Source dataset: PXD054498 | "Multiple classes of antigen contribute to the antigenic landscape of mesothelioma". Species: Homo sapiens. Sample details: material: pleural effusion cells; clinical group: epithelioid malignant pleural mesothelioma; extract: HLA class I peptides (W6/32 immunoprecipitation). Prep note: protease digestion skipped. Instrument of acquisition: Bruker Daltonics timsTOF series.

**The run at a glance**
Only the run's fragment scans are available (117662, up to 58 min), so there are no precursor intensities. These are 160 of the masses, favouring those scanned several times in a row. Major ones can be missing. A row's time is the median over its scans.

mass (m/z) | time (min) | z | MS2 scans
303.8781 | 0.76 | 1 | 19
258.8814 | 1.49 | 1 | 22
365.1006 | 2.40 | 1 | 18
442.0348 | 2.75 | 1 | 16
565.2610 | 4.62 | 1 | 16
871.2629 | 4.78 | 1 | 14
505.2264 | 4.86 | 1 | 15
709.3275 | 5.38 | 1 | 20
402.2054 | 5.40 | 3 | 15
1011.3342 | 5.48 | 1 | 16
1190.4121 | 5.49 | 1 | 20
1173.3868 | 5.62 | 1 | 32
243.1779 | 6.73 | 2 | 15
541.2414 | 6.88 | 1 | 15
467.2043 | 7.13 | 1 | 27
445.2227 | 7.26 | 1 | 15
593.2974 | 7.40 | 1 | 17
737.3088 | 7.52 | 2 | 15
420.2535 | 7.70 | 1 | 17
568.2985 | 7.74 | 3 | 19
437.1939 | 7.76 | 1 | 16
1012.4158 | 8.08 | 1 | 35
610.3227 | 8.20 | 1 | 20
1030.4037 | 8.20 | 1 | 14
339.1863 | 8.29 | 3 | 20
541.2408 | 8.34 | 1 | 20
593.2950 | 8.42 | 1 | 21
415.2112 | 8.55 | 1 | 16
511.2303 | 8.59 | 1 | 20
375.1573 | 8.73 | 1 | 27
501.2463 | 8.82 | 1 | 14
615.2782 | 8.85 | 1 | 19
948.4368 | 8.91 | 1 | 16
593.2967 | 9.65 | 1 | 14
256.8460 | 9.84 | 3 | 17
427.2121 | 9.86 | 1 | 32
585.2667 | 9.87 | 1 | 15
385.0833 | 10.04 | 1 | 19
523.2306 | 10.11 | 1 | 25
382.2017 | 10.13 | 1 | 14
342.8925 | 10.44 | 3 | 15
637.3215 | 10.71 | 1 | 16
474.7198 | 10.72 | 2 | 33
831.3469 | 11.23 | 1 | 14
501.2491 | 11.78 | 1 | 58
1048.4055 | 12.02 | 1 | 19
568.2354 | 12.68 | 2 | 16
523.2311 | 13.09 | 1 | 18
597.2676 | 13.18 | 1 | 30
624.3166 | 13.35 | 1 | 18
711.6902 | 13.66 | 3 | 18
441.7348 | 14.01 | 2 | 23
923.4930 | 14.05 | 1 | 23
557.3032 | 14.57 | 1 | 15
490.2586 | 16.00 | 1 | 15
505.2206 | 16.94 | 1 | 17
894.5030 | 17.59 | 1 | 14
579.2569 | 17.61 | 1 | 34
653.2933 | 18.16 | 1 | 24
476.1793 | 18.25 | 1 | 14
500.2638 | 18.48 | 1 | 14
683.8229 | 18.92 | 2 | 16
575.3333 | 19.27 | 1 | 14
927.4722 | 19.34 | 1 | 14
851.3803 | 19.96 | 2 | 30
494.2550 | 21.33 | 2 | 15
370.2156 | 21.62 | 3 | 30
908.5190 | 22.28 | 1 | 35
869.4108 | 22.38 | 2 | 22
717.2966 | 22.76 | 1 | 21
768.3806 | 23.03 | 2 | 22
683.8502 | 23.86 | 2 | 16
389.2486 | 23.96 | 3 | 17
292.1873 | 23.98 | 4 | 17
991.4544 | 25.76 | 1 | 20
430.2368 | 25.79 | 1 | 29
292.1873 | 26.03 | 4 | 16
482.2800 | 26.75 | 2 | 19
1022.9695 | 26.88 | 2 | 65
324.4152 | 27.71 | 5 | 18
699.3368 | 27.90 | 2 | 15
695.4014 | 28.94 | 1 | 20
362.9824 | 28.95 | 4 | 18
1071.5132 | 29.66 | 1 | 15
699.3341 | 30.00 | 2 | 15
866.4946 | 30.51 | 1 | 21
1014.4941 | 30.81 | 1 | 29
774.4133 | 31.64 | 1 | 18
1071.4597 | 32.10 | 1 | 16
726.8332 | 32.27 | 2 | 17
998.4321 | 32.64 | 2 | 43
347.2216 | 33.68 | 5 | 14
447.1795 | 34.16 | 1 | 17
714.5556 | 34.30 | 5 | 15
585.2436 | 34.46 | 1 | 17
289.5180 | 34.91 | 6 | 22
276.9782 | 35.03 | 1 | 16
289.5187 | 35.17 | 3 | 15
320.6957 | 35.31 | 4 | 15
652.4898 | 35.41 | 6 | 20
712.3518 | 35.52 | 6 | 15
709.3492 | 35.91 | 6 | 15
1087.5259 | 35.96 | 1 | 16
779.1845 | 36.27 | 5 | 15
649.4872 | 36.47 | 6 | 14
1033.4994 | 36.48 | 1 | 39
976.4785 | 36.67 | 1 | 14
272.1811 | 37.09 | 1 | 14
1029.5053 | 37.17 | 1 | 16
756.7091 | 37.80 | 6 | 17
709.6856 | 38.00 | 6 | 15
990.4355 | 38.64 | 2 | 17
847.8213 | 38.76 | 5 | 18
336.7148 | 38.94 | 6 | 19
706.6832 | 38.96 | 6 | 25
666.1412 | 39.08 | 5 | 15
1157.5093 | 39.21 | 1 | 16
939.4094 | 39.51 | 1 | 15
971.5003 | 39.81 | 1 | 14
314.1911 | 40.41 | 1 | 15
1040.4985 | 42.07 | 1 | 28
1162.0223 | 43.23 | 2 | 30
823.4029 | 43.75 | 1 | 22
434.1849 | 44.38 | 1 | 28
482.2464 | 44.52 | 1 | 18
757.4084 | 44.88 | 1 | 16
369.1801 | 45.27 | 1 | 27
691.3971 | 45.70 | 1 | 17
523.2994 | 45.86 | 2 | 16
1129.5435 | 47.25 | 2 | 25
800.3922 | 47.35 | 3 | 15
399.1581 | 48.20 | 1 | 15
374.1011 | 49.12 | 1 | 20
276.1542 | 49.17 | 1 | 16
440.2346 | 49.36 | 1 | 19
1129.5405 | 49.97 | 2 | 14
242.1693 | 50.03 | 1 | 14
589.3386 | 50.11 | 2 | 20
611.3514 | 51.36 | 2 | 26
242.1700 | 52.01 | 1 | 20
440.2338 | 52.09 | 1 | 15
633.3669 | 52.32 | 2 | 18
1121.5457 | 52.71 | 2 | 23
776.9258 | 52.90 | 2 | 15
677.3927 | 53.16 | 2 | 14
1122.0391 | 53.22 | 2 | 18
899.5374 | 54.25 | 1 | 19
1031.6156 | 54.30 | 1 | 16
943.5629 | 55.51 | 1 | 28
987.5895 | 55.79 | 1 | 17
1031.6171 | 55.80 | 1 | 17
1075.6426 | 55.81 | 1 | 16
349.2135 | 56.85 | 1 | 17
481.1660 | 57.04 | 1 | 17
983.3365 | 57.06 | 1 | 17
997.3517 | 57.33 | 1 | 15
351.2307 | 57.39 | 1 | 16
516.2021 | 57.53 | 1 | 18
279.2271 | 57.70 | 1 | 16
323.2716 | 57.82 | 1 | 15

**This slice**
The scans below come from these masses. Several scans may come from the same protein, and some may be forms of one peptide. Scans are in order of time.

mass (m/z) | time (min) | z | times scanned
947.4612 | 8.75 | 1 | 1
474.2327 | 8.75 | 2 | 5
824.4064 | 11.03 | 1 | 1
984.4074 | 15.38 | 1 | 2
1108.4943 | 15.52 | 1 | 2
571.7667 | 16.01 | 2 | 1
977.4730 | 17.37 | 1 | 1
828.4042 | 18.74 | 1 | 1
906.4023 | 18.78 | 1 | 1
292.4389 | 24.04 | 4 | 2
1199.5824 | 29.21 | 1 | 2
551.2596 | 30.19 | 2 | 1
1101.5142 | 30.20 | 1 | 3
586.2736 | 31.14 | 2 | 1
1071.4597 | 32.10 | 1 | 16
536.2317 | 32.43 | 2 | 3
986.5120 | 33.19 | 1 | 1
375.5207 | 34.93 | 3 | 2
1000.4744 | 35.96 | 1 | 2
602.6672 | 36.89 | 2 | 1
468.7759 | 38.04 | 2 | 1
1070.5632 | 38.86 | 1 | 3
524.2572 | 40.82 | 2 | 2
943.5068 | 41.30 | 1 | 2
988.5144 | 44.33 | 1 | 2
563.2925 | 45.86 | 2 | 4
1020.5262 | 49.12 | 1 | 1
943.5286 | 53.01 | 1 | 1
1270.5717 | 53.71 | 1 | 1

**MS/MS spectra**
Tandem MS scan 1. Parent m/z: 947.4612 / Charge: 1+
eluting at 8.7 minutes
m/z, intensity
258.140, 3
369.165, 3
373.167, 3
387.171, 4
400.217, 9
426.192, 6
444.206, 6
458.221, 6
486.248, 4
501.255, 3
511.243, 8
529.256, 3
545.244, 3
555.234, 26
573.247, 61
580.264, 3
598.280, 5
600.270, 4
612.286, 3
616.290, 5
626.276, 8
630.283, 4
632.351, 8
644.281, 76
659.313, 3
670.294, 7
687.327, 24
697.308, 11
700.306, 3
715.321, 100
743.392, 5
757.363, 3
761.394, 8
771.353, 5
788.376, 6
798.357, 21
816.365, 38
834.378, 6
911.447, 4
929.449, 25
Best candidate: GEEKEAATL (confidence 0.99)
Explained peaks:
- 632.351: y6
- 761.394: y7
- 444.206: b4
- 573.247: b5
- 644.281: b6
- 715.321: b7
- 816.365: b8
- 486.248: y5-H2O
- 743.392: y7-H2O
- 426.192: b4-H2O
- 555.234: b5-H2O
- 626.276: b6-H2O
- 697.308: b7-H2O
- 798.357: b8-H2O
- 545.244: a5
- 616.290: a6
- 687.327: a7
- 788.376: a8
- 929.449: precursor-H2O
- 258.140: int. EK
- 373.167: int. EAAT
- 400.217: int. KEAA
- 458.221: int. EKEA

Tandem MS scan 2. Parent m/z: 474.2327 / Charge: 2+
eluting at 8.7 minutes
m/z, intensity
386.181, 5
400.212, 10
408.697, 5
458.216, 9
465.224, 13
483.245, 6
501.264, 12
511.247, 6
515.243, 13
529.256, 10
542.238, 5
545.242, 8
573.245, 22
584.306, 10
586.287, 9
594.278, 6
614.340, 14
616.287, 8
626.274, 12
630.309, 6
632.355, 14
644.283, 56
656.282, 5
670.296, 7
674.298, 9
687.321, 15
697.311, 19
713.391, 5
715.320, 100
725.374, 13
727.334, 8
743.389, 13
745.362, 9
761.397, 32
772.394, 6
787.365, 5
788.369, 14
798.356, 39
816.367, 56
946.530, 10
The same neutral mass as scan 1, in a different charge state and at about the same time. The peaks in common include scan 1's b5, b6, b7, b8, y6 and y7.
Best candidate: GEEKEAATL (confidence 0.99)
Explained peaks:
- 632.355: y6
- 761.397: y7
- 573.245: b5
- 644.283: b6
- 715.320: b7
- 816.367: b8
- 614.340: y6-H2O
- 743.389: y7-H2O
- 626.274: b6-H2O
- 697.311: b7-H2O
- 798.356: b8-H2O
- 616.287: a6
- 687.321: a7
- 788.369: a8
- 465.224: precursor-H2O^2+
- 400.212: int. KEAA
- 458.216: int. EKEA

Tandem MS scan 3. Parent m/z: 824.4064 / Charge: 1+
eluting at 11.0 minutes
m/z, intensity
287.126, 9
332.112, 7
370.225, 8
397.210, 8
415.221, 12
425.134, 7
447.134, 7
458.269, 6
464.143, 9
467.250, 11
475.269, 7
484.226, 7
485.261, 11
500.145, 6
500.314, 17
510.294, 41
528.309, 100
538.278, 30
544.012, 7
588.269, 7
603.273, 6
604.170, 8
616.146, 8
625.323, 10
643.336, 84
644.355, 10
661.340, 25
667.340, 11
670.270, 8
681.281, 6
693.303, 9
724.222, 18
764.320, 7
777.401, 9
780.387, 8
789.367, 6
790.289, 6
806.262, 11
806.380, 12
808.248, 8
Best candidate: ASGAKLDY (confidence 0.99)
Explained peaks:
- 538.278: y4
- 287.126: b4
- 415.221: b5
- 528.309: b6
- 643.336: b7
- 397.210: b5-H2O
- 510.294: b6-H2O
- 625.323: b7-H2O
- 500.314: a6
- 806.380: precursor-H2O

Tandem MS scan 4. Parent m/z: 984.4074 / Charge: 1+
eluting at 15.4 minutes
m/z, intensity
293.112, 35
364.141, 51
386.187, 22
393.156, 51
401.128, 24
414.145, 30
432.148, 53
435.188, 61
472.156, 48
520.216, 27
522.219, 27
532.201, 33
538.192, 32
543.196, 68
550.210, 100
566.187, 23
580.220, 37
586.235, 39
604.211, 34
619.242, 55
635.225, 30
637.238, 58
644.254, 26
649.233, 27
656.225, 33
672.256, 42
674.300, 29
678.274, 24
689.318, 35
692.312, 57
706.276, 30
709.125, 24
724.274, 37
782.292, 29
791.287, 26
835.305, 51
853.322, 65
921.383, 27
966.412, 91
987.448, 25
Best candidate: YEAADSSEL (confidence 0.99)
Explained peaks:
- 692.312: y7
- 293.112: b2
- 364.141: b3
- 435.188: b4
- 550.210: b5
- 637.238: b6
- 724.274: b7
- 853.322: b8
- 674.300: y7-H2O
- 532.201: b5-H2O
- 619.242: b6-H2O
- 706.276: b7-H2O
- 835.305: b8-H2O
- 522.219: a5
- 966.412: precursor-H2O

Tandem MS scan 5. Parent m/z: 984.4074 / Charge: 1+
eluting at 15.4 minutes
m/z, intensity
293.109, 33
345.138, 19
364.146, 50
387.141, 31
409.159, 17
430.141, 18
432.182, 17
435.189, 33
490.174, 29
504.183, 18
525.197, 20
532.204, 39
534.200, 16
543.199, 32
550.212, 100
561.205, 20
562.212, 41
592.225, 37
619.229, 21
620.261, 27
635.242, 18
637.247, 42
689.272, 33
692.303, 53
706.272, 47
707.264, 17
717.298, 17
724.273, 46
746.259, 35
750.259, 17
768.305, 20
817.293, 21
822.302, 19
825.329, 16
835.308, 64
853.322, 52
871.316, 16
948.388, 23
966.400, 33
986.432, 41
Same precursor as scan 4 and at about the same time. Recurring here: that scan's b2, b3, b4, b5, b6, b7, b8 and y7.
Best candidate: YEAADSSEL (confidence 0.99)
Explained peaks:
- 692.303: y7
- 293.109: b2
- 364.146: b3
- 435.189: b4
- 550.212: b5
- 637.247: b6
- 724.273: b7
- 853.322: b8
- 532.204: b5-H2O
- 619.229: b6-H2O
- 706.272: b7-H2O
- 835.308: b8-H2O
- 825.329: a8
- 966.400: precursor-H2O
- 345.138: int. AADS
- 707.264: b7-H2O iso1

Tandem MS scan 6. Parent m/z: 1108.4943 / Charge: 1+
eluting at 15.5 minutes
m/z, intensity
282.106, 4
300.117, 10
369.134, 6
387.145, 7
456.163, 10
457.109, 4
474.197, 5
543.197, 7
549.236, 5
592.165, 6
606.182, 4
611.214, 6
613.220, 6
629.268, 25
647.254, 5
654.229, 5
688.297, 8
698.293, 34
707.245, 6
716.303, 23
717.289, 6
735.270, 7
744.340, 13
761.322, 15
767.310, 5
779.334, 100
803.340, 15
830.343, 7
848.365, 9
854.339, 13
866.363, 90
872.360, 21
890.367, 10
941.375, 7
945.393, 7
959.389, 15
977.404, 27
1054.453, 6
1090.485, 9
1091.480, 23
Best candidate: IESPDSSSSSL (confidence 0.99)
Explained peaks:
- 779.334: y8
- 866.363: y9
- 629.268: b6
- 716.303: b7
- 803.340: b8
- 890.367: b9
- 977.404: b10
- 549.236: y6-H2O
- 761.322: y8-H2O
- 848.365: y9-H2O
- 698.293: b7-H2O
- 872.360: b9-H2O
- 959.389: b10-H2O
- 1090.485: precursor-H2O
- 1091.480: precursor-NH3
- 282.106: int. SPD-H2O
- 300.117: int. SPD
- 387.145: int. SPDS

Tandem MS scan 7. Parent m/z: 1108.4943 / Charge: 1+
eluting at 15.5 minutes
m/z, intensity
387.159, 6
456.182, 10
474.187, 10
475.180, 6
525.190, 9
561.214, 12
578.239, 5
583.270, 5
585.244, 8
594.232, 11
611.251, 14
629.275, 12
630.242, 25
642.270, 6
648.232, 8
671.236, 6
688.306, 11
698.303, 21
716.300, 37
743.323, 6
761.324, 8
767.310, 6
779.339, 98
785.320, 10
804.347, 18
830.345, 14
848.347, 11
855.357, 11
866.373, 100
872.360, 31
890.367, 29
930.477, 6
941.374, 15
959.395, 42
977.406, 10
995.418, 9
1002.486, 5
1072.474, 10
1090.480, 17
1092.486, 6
Same precursor as scan 6 and at about the same time. Shared peaks include scan 6's b6, b7, b9, b10, y8 and y9.
Best candidate: IESPDSSSSSL (confidence 0.99)
Explained peaks:
- 779.339: y8
- 866.373: y9
- 995.418: y10
- 629.275: b6
- 716.300: b7
- 890.367: b9
- 977.406: b10
- 761.324: y8-H2O
- 848.347: y9-H2O
- 611.251: b6-H2O
- 698.303: b7-H2O
- 785.320: b8-H2O
- 872.360: b9-H2O
- 959.395: b10-H2O
- 688.306: a7
- 1090.480: precursor-H2O
- 474.187: int. PDSSS
- 561.214: int. PDSSSS

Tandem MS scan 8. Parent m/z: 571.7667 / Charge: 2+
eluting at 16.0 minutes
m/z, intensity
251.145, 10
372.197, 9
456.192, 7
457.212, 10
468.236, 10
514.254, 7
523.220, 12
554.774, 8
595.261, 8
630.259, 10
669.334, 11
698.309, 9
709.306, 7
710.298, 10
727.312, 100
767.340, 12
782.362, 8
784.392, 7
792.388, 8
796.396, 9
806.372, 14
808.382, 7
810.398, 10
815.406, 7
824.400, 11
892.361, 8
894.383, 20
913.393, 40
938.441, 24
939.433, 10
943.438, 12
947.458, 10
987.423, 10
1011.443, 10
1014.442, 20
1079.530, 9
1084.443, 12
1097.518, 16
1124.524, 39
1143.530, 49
Best candidate: KTWPSSHNW (confidence 0.99)
Explained peaks:
- 456.192: y3
- 630.259: y5
- 727.312: y6
- 913.393: y7
- 1014.442: y8
- 824.400: b7
- 938.441: b8
- 709.306: y6-H2O
- 669.334: b6-H2O
- 796.396: a7
- 523.220: int. PSSHN
- 939.433: b8 iso1

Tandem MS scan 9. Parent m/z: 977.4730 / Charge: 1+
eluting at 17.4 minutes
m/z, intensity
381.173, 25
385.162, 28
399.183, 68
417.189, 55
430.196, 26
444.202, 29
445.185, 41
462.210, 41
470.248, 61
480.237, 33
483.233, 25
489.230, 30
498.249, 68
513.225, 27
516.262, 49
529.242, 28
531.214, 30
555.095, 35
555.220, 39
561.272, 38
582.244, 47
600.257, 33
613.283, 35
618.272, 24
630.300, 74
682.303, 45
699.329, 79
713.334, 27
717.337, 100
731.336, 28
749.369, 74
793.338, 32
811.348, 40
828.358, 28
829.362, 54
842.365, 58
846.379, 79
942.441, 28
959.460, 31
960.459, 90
Best candidate: VESTVNSEL (confidence 0.99)
Explained peaks:
- 462.210: y4
- 561.272: y5
- 749.369: y7
- 417.189: b4
- 516.262: b5
- 630.300: b6
- 717.337: b7
- 846.379: b8
- 444.202: y4-H2O
- 445.185: y4-NH3
- 731.336: y7-H2O
- 399.183: b4-H2O
- 498.249: b5-H2O
- 613.283: b6-NH3
- 699.329: b7-H2O
- 828.358: b8-H2O
- 829.362: b8-NH3
- 959.460: precursor-H2O
- 960.459: precursor-NH3

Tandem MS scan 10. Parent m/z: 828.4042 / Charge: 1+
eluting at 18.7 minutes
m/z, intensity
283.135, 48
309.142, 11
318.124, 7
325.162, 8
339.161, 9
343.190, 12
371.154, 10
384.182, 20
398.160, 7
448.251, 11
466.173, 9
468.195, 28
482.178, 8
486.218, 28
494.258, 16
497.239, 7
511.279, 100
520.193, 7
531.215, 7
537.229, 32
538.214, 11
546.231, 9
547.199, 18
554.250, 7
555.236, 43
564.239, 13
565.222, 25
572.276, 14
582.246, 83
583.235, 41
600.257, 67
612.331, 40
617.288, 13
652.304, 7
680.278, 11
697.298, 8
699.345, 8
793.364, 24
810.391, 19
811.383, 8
Best candidate: SETPANPL (confidence 0.99)
Explained peaks:
- 343.190: y3
- 511.279: y5
- 612.331: y6
- 318.124: b3
- 486.218: b5
- 600.257: b6
- 697.298: b7
- 494.258: y5-NH3
- 468.195: b5-H2O
- 582.246: b6-H2O
- 583.235: b6-NH3
- 680.278: b7-NH3
- 810.391: precursor-H2O
- 811.383: precursor-NH3
- 283.135: int. PAN
- 384.182: int. TPAN

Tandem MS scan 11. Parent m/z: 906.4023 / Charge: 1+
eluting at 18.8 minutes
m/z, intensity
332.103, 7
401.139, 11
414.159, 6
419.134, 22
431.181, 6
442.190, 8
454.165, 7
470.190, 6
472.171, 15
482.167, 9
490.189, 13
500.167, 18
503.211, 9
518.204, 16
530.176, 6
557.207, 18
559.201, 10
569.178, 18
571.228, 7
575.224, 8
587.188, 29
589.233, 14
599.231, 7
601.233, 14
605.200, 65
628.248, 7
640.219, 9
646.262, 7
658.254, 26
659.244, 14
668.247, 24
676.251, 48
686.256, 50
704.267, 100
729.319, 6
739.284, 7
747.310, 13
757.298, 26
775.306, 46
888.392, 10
Best candidate: GESSEDVAL (confidence 0.99)
Explained peaks:
- 490.189: b5
- 605.200: b6
- 704.267: b7
- 775.306: b8
- 472.171: b5-H2O
- 587.188: b6-H2O
- 686.256: b7-H2O
- 757.298: b8-H2O
- 747.310: a8
- 888.392: precursor-H2O
- 332.103: int. SED
- 419.134: int. SSED
- 431.181: int. SEDV

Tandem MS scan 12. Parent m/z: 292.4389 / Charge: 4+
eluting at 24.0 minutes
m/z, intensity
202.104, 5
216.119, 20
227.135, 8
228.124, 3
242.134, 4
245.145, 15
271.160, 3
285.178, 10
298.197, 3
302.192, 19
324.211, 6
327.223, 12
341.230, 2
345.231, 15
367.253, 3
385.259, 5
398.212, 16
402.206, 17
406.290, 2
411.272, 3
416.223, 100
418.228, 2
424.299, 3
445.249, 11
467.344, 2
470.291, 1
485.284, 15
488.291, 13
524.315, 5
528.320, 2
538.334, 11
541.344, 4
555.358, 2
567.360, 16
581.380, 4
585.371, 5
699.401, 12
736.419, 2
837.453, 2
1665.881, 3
Best candidate: unidentified

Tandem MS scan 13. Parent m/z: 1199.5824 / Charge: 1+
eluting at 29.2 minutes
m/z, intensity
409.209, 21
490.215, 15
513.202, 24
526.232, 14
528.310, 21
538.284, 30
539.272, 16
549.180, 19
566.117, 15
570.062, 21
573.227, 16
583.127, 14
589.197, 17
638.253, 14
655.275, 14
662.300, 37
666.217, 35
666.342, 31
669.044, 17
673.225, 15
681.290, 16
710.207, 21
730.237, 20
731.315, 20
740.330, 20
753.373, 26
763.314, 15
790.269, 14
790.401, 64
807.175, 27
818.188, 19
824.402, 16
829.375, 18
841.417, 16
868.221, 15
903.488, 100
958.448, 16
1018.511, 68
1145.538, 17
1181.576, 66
Compared with scan 3, the neutral mass is about 375.18 Da heavier. Shared peaks include that scan's y4. Shifted by that mass: that scan's b4 to 662.300 (b7 here), b5 to 790.401 (b8 here), b6 to 903.488 (b9 here), b7 to 1018.511 (b10 here).
Best candidate: FLDASGAKLDY (confidence 0.99)
Explained peaks:
- 538.284: y4
- 666.342: y6
- 753.373: y7
- 824.402: y8
- 662.300: b7
- 790.401: b8
- 903.488: b9
- 1018.511: b10
- 1181.576: precursor-H2O

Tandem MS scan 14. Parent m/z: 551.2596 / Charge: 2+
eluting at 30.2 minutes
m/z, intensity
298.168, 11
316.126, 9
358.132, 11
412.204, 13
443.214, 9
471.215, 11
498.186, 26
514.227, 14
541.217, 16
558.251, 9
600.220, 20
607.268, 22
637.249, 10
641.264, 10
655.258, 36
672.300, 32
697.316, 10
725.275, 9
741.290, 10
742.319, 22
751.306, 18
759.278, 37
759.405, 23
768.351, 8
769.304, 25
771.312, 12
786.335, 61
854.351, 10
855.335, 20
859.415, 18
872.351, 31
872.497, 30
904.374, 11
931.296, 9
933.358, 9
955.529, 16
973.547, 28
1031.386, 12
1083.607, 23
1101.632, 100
Best candidate: WEIENNPTV (confidence 0.98)
Explained peaks:
- 316.126: b2
- 558.251: b4
- 672.300: b5
- 786.335: b6
- 298.168: y3-H2O
- 412.204: y4-H2O
- 655.258: b5-NH3
- 768.351: b6-H2O
- 769.304: b6-NH3
- 358.132: int. ENN
- 471.215: int. IENN

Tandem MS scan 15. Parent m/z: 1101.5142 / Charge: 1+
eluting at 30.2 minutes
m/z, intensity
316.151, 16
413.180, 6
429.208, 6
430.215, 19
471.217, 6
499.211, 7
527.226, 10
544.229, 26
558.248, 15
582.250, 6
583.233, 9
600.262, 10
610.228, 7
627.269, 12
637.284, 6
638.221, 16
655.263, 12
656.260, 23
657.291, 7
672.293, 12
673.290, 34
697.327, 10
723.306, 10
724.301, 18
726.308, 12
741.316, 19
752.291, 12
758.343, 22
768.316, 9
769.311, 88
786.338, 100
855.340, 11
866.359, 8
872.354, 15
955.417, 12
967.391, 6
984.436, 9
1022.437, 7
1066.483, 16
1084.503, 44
Same neutral mass as scan 14, in a different charge state and at about the same time. Recurring here: scan 14's b4, b5 and b6.
Best candidate: WEIENNPTV (confidence 0.99)
Explained peaks:
- 430.215: y4
- 673.290: y6
- 429.208: b3
- 558.248: b4
- 672.293: b5
- 786.338: b6
- 984.436: b8
- 527.226: y5-NH3
- 656.260: y6-NH3
- 655.263: b5-NH3
- 768.316: b6-H2O
- 769.311: b6-NH3
- 866.359: b7-NH3
- 967.391: b8-NH3
- 758.343: a6
- 1084.503: precursor-NH3
- 471.217: int. IENN

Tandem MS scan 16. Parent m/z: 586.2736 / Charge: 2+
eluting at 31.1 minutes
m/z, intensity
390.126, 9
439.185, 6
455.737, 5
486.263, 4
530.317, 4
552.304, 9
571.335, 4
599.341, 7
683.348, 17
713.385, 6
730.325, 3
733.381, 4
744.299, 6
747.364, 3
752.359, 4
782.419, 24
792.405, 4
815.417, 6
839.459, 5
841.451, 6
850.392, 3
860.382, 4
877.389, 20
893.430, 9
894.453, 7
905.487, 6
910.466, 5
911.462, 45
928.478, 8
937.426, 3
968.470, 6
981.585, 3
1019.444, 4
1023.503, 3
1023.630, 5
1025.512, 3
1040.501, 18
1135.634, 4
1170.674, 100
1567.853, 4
Best candidate: MEEVMRTYL (confidence 0.99)
Explained peaks:
- 552.304: y4
- 683.348: y5
- 782.419: y6
- 911.462: y7
- 1040.501: y8
- 390.126: b3
- 877.389: b7
- 439.185: b7^2+
- 893.430: y7-H2O
- 894.453: y7-NH3
- 1023.503: y8-NH3
- 860.382: b7-NH3

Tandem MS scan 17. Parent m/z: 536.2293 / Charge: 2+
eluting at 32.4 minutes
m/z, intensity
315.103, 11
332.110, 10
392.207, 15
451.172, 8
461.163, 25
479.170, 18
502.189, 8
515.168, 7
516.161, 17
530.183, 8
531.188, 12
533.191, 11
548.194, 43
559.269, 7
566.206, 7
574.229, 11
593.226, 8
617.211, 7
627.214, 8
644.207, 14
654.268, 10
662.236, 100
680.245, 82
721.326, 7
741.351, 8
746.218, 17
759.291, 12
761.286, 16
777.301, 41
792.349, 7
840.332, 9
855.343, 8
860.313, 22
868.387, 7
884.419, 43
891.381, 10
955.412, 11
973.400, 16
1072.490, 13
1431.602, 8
Best candidate: ESDFSNPLY (confidence 0.99)
Explained peaks:
- 392.207: y3
- 332.110: b3
- 479.170: b4
- 566.206: b5
- 680.245: b6
- 777.301: b7
- 461.163: b4-H2O
- 548.194: b5-H2O
- 662.236: b6-H2O
- 759.291: b7-H2O
- 451.172: a4

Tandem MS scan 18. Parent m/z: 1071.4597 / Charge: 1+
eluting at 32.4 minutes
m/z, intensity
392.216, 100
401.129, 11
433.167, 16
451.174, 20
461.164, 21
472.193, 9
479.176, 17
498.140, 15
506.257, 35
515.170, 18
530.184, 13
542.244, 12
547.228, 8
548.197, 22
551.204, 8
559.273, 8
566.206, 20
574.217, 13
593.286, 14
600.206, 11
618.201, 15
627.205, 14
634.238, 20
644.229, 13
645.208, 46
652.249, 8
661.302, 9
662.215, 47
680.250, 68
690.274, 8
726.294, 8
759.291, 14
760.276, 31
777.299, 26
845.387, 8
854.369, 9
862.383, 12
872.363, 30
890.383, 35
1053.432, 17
Same neutral mass as scan 17, at another charge and at about the same time. Shared peaks include that scan's b4, b5, b6, b7 and y3.
Best candidate: ESDFSNPLY (confidence 0.99)
Explained peaks:
- 392.216: y3
- 506.257: y4
- 593.286: y5
- 479.176: b4
- 566.206: b5
- 680.250: b6
- 777.299: b7
- 890.383: b8
- 461.164: b4-H2O
- 548.197: b5-H2O
- 759.291: b7-H2O
- 760.276: b7-NH3
- 451.174: a4
- 652.249: a6
- 862.383: a8

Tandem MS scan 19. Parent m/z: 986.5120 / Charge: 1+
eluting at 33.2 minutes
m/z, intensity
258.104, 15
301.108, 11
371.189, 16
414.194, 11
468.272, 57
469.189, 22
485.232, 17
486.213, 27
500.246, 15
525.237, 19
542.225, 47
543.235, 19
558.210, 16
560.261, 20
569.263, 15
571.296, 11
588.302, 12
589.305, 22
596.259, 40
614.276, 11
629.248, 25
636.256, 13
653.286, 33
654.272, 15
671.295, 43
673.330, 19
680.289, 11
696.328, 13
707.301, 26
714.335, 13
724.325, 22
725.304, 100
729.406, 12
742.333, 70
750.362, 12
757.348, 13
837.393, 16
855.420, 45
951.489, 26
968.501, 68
Best candidate: QEIDGQALL (confidence 0.99)
Explained peaks:
- 729.406: y7
- 258.104: b2
- 371.189: b3
- 486.213: b4
- 543.235: b5
- 671.295: b6
- 742.333: b7
- 855.420: b8
- 469.189: b4-NH3
- 653.286: b6-H2O
- 654.272: b6-NH3
- 724.325: b7-H2O
- 725.304: b7-NH3
- 837.393: b8-H2O
- 714.335: a7
- 968.501: precursor-H2O
- 301.108: int. DGQ
- 414.194: int. IDGQ

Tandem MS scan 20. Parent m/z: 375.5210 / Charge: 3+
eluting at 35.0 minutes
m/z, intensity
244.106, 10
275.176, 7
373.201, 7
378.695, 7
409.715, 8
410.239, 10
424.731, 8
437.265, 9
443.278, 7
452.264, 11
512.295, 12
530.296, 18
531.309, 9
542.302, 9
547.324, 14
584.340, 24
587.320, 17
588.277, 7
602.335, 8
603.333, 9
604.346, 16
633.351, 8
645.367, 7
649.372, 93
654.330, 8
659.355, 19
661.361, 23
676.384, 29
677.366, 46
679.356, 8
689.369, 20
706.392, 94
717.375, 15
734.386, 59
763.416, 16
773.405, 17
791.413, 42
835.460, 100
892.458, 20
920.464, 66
Best candidate: RTKSGFWGW (confidence 0.90)
Explained peaks:
- 530.296: b5
- 677.366: b6
- 920.464: b8
- 244.106: y2-H2O
- 512.295: b5-H2O
- 659.355: b6-H2O
- 649.372: a6

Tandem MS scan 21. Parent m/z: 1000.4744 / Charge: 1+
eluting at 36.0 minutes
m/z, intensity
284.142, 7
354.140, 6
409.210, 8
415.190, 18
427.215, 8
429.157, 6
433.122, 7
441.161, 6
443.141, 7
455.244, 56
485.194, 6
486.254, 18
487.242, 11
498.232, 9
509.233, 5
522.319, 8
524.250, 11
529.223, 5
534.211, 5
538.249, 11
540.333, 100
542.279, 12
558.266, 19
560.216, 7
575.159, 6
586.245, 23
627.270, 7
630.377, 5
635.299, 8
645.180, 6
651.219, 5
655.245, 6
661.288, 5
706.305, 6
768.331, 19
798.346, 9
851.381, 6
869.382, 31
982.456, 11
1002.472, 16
Best candidate: SEDEPPLTL (confidence 0.99)
Explained peaks:
- 540.333: y5
- 655.245: b6
- 768.331: b7
- 869.382: b8
- 522.319: y5-H2O
- 443.141: b4-H2O
- 851.381: b8-H2O
- 627.270: a6
- 982.456: precursor-H2O

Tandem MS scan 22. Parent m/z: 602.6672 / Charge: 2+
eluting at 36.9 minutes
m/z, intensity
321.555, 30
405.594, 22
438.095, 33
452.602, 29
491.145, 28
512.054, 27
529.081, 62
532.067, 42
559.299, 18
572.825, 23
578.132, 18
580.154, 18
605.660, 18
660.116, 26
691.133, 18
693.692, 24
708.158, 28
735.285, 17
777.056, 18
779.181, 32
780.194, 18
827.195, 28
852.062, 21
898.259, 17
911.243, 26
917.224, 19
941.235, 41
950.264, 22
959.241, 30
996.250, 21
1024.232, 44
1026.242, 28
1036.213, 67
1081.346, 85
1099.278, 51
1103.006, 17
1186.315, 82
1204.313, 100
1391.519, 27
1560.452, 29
Best candidate: no confident match

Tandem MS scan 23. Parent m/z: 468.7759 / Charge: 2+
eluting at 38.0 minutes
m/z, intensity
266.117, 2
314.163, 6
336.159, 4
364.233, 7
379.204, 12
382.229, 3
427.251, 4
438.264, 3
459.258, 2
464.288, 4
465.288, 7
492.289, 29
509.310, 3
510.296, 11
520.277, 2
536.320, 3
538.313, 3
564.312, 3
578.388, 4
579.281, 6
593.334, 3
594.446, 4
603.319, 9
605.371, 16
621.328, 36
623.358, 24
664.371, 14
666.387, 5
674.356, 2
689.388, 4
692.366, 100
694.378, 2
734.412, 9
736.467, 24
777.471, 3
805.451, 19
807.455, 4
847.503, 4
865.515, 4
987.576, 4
Best candidate: AELLHGALL (confidence 0.99)
Explained peaks:
- 510.296: y5
- 736.467: y7
- 865.515: y8
- 314.163: b3
- 427.251: b4
- 564.312: b5
- 621.328: b6
- 692.366: b7
- 805.451: b8
- 847.503: y8-H2O
- 603.319: b6-H2O
- 674.356: b7-H2O
- 536.320: a5
- 593.334: a6
- 664.371: a7
- 364.233: int. LLH
- 379.204: int. LHGA

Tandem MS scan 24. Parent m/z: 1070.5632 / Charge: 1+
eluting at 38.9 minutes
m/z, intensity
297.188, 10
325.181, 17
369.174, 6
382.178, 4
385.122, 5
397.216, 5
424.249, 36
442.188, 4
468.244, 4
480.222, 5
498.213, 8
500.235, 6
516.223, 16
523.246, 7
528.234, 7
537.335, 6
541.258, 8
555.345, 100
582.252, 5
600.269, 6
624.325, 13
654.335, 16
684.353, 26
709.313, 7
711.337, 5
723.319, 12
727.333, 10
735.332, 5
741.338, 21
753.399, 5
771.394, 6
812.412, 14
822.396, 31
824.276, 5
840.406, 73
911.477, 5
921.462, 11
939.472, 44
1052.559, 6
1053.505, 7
Best candidate: GELSEPAGVVL (confidence 0.99)
Explained peaks:
- 555.345: y6
- 516.223: b5
- 741.338: b8
- 840.406: b9
- 939.472: b10
- 753.399: y8-H2O
- 498.213: b5-H2O
- 723.319: b8-H2O
- 822.396: b9-H2O
- 921.462: b10-H2O
- 812.412: a9
- 911.477: a10
- 1052.559: precursor-H2O
- 325.181: int. PAGV
- 424.249: int. PAGVV

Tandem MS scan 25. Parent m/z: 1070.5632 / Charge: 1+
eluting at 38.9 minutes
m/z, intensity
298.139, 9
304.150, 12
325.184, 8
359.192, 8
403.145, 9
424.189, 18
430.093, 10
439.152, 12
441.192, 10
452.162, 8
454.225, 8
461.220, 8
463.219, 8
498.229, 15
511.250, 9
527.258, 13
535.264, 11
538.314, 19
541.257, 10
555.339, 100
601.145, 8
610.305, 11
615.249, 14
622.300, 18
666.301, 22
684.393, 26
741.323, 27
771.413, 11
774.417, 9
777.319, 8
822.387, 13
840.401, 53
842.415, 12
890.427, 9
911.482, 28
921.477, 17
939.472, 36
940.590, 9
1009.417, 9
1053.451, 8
The same precursor as scan 24 and at about the same time. Shared peaks include scan 24's b8, b9, b10 and y6.
Best candidate: GELSEPAGVVL (confidence 0.99)
Explained peaks:
- 555.339: y6
- 684.393: y7
- 771.413: y8
- 741.323: b8
- 840.401: b9
- 939.472: b10
- 498.229: b5-H2O
- 666.301: b7-H2O
- 822.387: b9-H2O
- 921.477: b10-H2O
- 911.482: a10
- 298.139: int. EPA
- 325.184: int. PAGV

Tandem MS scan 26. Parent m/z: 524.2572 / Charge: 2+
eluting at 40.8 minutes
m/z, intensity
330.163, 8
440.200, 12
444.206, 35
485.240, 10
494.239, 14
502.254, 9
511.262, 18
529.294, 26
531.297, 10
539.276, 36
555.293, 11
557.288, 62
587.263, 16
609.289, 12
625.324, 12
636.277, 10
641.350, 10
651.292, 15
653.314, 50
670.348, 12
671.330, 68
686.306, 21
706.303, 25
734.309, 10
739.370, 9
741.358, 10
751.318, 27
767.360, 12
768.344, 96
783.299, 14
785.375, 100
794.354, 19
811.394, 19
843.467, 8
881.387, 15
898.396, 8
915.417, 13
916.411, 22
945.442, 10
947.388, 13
Best candidate: TEVNLNNML (confidence 0.99)
Explained peaks:
- 330.163: b3
- 444.206: b4
- 557.288: b5
- 671.330: b6
- 785.375: b7
- 916.411: b8
- 539.276: b5-H2O
- 653.314: b6-H2O
- 767.360: b7-H2O
- 768.344: b7-NH3
- 898.396: b8-H2O
- 529.294: a5

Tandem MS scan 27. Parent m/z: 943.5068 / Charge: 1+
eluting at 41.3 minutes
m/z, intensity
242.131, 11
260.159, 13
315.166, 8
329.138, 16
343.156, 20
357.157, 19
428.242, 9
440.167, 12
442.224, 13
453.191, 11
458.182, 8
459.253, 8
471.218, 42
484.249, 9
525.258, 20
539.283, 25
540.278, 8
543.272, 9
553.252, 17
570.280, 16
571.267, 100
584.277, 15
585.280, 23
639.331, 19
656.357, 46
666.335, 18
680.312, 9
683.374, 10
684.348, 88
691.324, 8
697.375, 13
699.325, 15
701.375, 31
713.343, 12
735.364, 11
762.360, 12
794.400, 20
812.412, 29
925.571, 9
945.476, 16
Best candidate: LEVGGDIQL (confidence 0.90) / IENEVVQI (confidence 0.05)
The evidence is split between these peptides.
Explained peaks (first sequence):
- 260.159: y2
- 701.375: y7
- 571.267: b6
- 684.348: b7
- 812.412: b8
- 585.280: y6-NH3
- 683.374: y7-H2O
- 553.252: b6-H2O
- 666.335: b7-H2O
- 794.400: b8-H2O
- 543.272: a6
- 656.357: a7
- 329.138: int. VGGD
- 343.156: int. EVGG

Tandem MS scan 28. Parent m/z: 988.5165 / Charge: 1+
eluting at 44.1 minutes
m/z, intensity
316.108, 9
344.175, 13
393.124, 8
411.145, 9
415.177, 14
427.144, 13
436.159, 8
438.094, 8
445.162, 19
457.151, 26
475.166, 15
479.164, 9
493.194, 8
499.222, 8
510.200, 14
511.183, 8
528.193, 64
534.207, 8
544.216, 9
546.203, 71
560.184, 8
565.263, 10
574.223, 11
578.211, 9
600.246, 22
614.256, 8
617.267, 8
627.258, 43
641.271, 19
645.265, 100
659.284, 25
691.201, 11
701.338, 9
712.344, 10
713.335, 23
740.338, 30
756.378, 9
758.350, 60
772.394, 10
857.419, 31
Best candidate: SEEEAIVVL (confidence 0.60) / TEDEAVLVL (confidence 0.30)
The evidence is split between these peptides.
Explained peaks (first sequence):
- 475.166: b4
- 546.203: b5
- 659.284: b6
- 758.350: b7
- 857.419: b8
- 457.151: b4-H2O
- 528.193: b5-H2O
- 641.271: b6-H2O
- 740.338: b7-H2O

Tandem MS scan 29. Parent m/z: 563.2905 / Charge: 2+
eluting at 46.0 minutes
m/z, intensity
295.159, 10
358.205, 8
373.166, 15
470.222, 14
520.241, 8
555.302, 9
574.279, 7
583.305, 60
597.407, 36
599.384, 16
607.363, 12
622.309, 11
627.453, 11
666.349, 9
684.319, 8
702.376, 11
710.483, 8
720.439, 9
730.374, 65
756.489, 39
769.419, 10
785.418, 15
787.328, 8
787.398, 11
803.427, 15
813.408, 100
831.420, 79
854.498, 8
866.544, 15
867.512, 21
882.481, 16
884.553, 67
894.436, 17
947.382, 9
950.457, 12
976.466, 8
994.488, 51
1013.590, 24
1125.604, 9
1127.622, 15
Best candidate: KEDPIFTYL (confidence 0.99)
Explained peaks:
- 373.166: b3
- 470.222: b4
- 583.305: b5
- 730.374: b6
- 831.420: b7
- 994.488: b8
- 813.408: b7-H2O
- 976.466: b8-H2O
- 555.302: a5
- 702.376: a6
- 803.427: a7
- 358.205: int. PIF
Apparently also in the isolation window: IEQEIRILL (2+), giving y5 627.453, y6 756.489, b6 769.419, y7 884.553, y8 1013.590

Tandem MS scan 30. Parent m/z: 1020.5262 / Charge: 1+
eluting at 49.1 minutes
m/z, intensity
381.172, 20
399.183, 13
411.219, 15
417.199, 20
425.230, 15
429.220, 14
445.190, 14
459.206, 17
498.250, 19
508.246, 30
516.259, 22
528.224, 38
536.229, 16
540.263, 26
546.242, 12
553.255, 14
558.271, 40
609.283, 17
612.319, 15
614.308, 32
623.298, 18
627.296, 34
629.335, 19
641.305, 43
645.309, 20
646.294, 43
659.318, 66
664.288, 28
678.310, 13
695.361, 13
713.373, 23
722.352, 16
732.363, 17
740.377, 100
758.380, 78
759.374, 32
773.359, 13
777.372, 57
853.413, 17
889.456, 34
Best candidate: LESLDTVML (confidence 0.90)
Explained peaks:
- 558.271: b5
- 659.318: b6
- 758.380: b7
- 889.456: b8
- 425.230: b4-H2O
- 540.263: b5-H2O
- 641.305: b6-H2O
- 740.377: b7-H2O
- 417.199: int. SLDT
- 445.190: int. ESLD
- 759.374: b7 iso1

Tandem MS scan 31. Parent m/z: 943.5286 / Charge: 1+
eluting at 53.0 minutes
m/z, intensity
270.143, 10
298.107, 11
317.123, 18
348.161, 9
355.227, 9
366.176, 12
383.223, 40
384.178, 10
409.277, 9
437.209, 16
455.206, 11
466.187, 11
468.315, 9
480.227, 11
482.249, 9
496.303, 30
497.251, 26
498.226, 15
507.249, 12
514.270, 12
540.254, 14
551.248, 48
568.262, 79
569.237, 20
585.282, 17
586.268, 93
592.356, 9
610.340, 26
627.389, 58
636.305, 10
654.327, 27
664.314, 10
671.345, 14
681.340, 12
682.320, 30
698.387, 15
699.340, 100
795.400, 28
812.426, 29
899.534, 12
Best candidate: MANPTALLL (confidence 0.99)
Explained peaks:
- 627.389: y6
- 317.123: b3
- 586.268: b6
- 699.340: b7
- 812.426: b8
- 568.262: b6-H2O
- 569.237: b6-NH3
- 681.340: b7-H2O
- 682.320: b7-NH3
- 795.400: b8-NH3
- 671.345: a7
- 270.143: int. PTA
- 383.223: int. PTAL
- 384.178: int. ANPT
- 496.303: int. PTALL

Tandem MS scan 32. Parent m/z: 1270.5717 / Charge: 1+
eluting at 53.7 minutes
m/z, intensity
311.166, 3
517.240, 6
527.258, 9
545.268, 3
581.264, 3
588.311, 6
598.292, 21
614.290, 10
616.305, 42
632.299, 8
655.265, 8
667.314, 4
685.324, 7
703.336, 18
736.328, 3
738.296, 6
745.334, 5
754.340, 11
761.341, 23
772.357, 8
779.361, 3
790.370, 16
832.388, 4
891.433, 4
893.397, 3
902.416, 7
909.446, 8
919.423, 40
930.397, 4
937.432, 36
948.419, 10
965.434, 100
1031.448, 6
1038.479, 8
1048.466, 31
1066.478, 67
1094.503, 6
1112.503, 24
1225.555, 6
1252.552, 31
Best candidate: ASFPNVSSFEW (confidence 0.99)
Explained peaks:
- 655.265: y5
- 754.340: y6
- 965.434: y8
- 1112.503: y9
- 517.240: b5
- 616.305: b6
- 703.336: b7
- 790.370: b8
- 937.432: b9
- 1066.478: b10
- 736.328: y6-H2O
- 948.419: y8-NH3
- 1094.503: y9-H2O
- 598.292: b6-H2O
- 685.324: b7-H2O
- 772.357: b8-H2O
- 919.423: b9-H2O
- 1048.466: b10-H2O
- 588.311: a6
- 909.446: a9
- 1038.479: a10
- 1252.552: precursor-H2O
- 311.166: int. PNV
- 632.299: int. PNVSSF

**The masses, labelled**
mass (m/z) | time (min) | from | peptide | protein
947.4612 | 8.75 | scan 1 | GEEKEAATL | HDGF
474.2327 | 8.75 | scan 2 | GEEKEAATL | HDGF
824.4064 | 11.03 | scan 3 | ASGAKLDY | BZW1
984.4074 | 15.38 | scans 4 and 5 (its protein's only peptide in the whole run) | YEAADSSEL | SH3GLB2 (rests on one peptide)
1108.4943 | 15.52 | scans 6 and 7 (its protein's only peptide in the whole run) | IESPDSSSSSL | FOXC1 (rests on one peptide)
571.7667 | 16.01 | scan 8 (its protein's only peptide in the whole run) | KTWPSSHNW | CREG1 (rests on one peptide)
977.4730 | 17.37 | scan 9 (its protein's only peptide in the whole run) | VESTVNSEL | MIOS (rests on one peptide)
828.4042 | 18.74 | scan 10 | SETPANPL | SEZ6L2
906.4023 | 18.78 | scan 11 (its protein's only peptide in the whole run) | GESSEDVAL | SH3PXD2A (rests on one peptide)
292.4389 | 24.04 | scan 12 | unknown | -
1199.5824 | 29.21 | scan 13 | FLDASGAKLDY | BZW1
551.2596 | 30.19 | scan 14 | WEIENNPTV | HDGF (or a close relative)
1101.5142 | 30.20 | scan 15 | WEIENNPTV | HDGF (or a close relative)
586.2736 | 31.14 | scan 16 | MEEVMRTYL | SKIL
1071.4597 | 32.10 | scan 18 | ESDFSNPLY | SEZ6L2
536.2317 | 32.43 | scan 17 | ESDFSNPLY | SEZ6L2
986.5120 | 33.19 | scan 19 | QEIDGQALL | PHC2 (or a close relative)
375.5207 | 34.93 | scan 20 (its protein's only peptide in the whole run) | RTKSGFWGW | ANKRD13A (rests on one peptide)
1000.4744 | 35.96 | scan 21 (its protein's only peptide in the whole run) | SEDEPPLTL | ATXN1 (rests on one peptide)
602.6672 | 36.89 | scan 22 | unknown | -
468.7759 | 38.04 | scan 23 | AELLHGALL | SEZ6L2
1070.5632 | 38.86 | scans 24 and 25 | GELSEPAGVVL | SEZ6L2
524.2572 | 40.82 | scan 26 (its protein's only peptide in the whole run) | TEVNLNNML | TMEM164 (rests on one peptide)
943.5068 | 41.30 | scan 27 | LEVGGDIQL | LGALS9 (or a close relative)
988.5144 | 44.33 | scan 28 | SEEEAIVVL (uncertain) | URB1, if the peptide is right
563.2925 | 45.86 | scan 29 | KEDPIFTYL | TTC17
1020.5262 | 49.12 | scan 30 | LESLDTVML | FAM120B
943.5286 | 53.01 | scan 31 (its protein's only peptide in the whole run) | MANPTALLL | IDH3A (rests on one peptide)
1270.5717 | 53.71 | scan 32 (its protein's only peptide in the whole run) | ASFPNVSSFEW | PREPL (rests on one peptide)

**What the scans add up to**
- Scans 1, 2, 14 and 15: 2 peptides of Hepatoma-derived growth factor (HDGF, P51858). These scans cover residues 87-95 and 177-185 of its 240 residues. 1 of the peptides could also come from a close relative.
- Scans 3 and 13: 2 peptides of eIF5-mimic protein 2 (BZW1, Q7L1Q6). These scans cover residues 53-63 of its 419 residues.
- Scans 10, 17, 18, 23, 24 and 25: 4 peptides of Seizure 6-like protein 2 (SEZ6L2, Q6UXD5). These scans cover residues 52-60, 443-450, 529-539 and 890-898 of its 910 residues.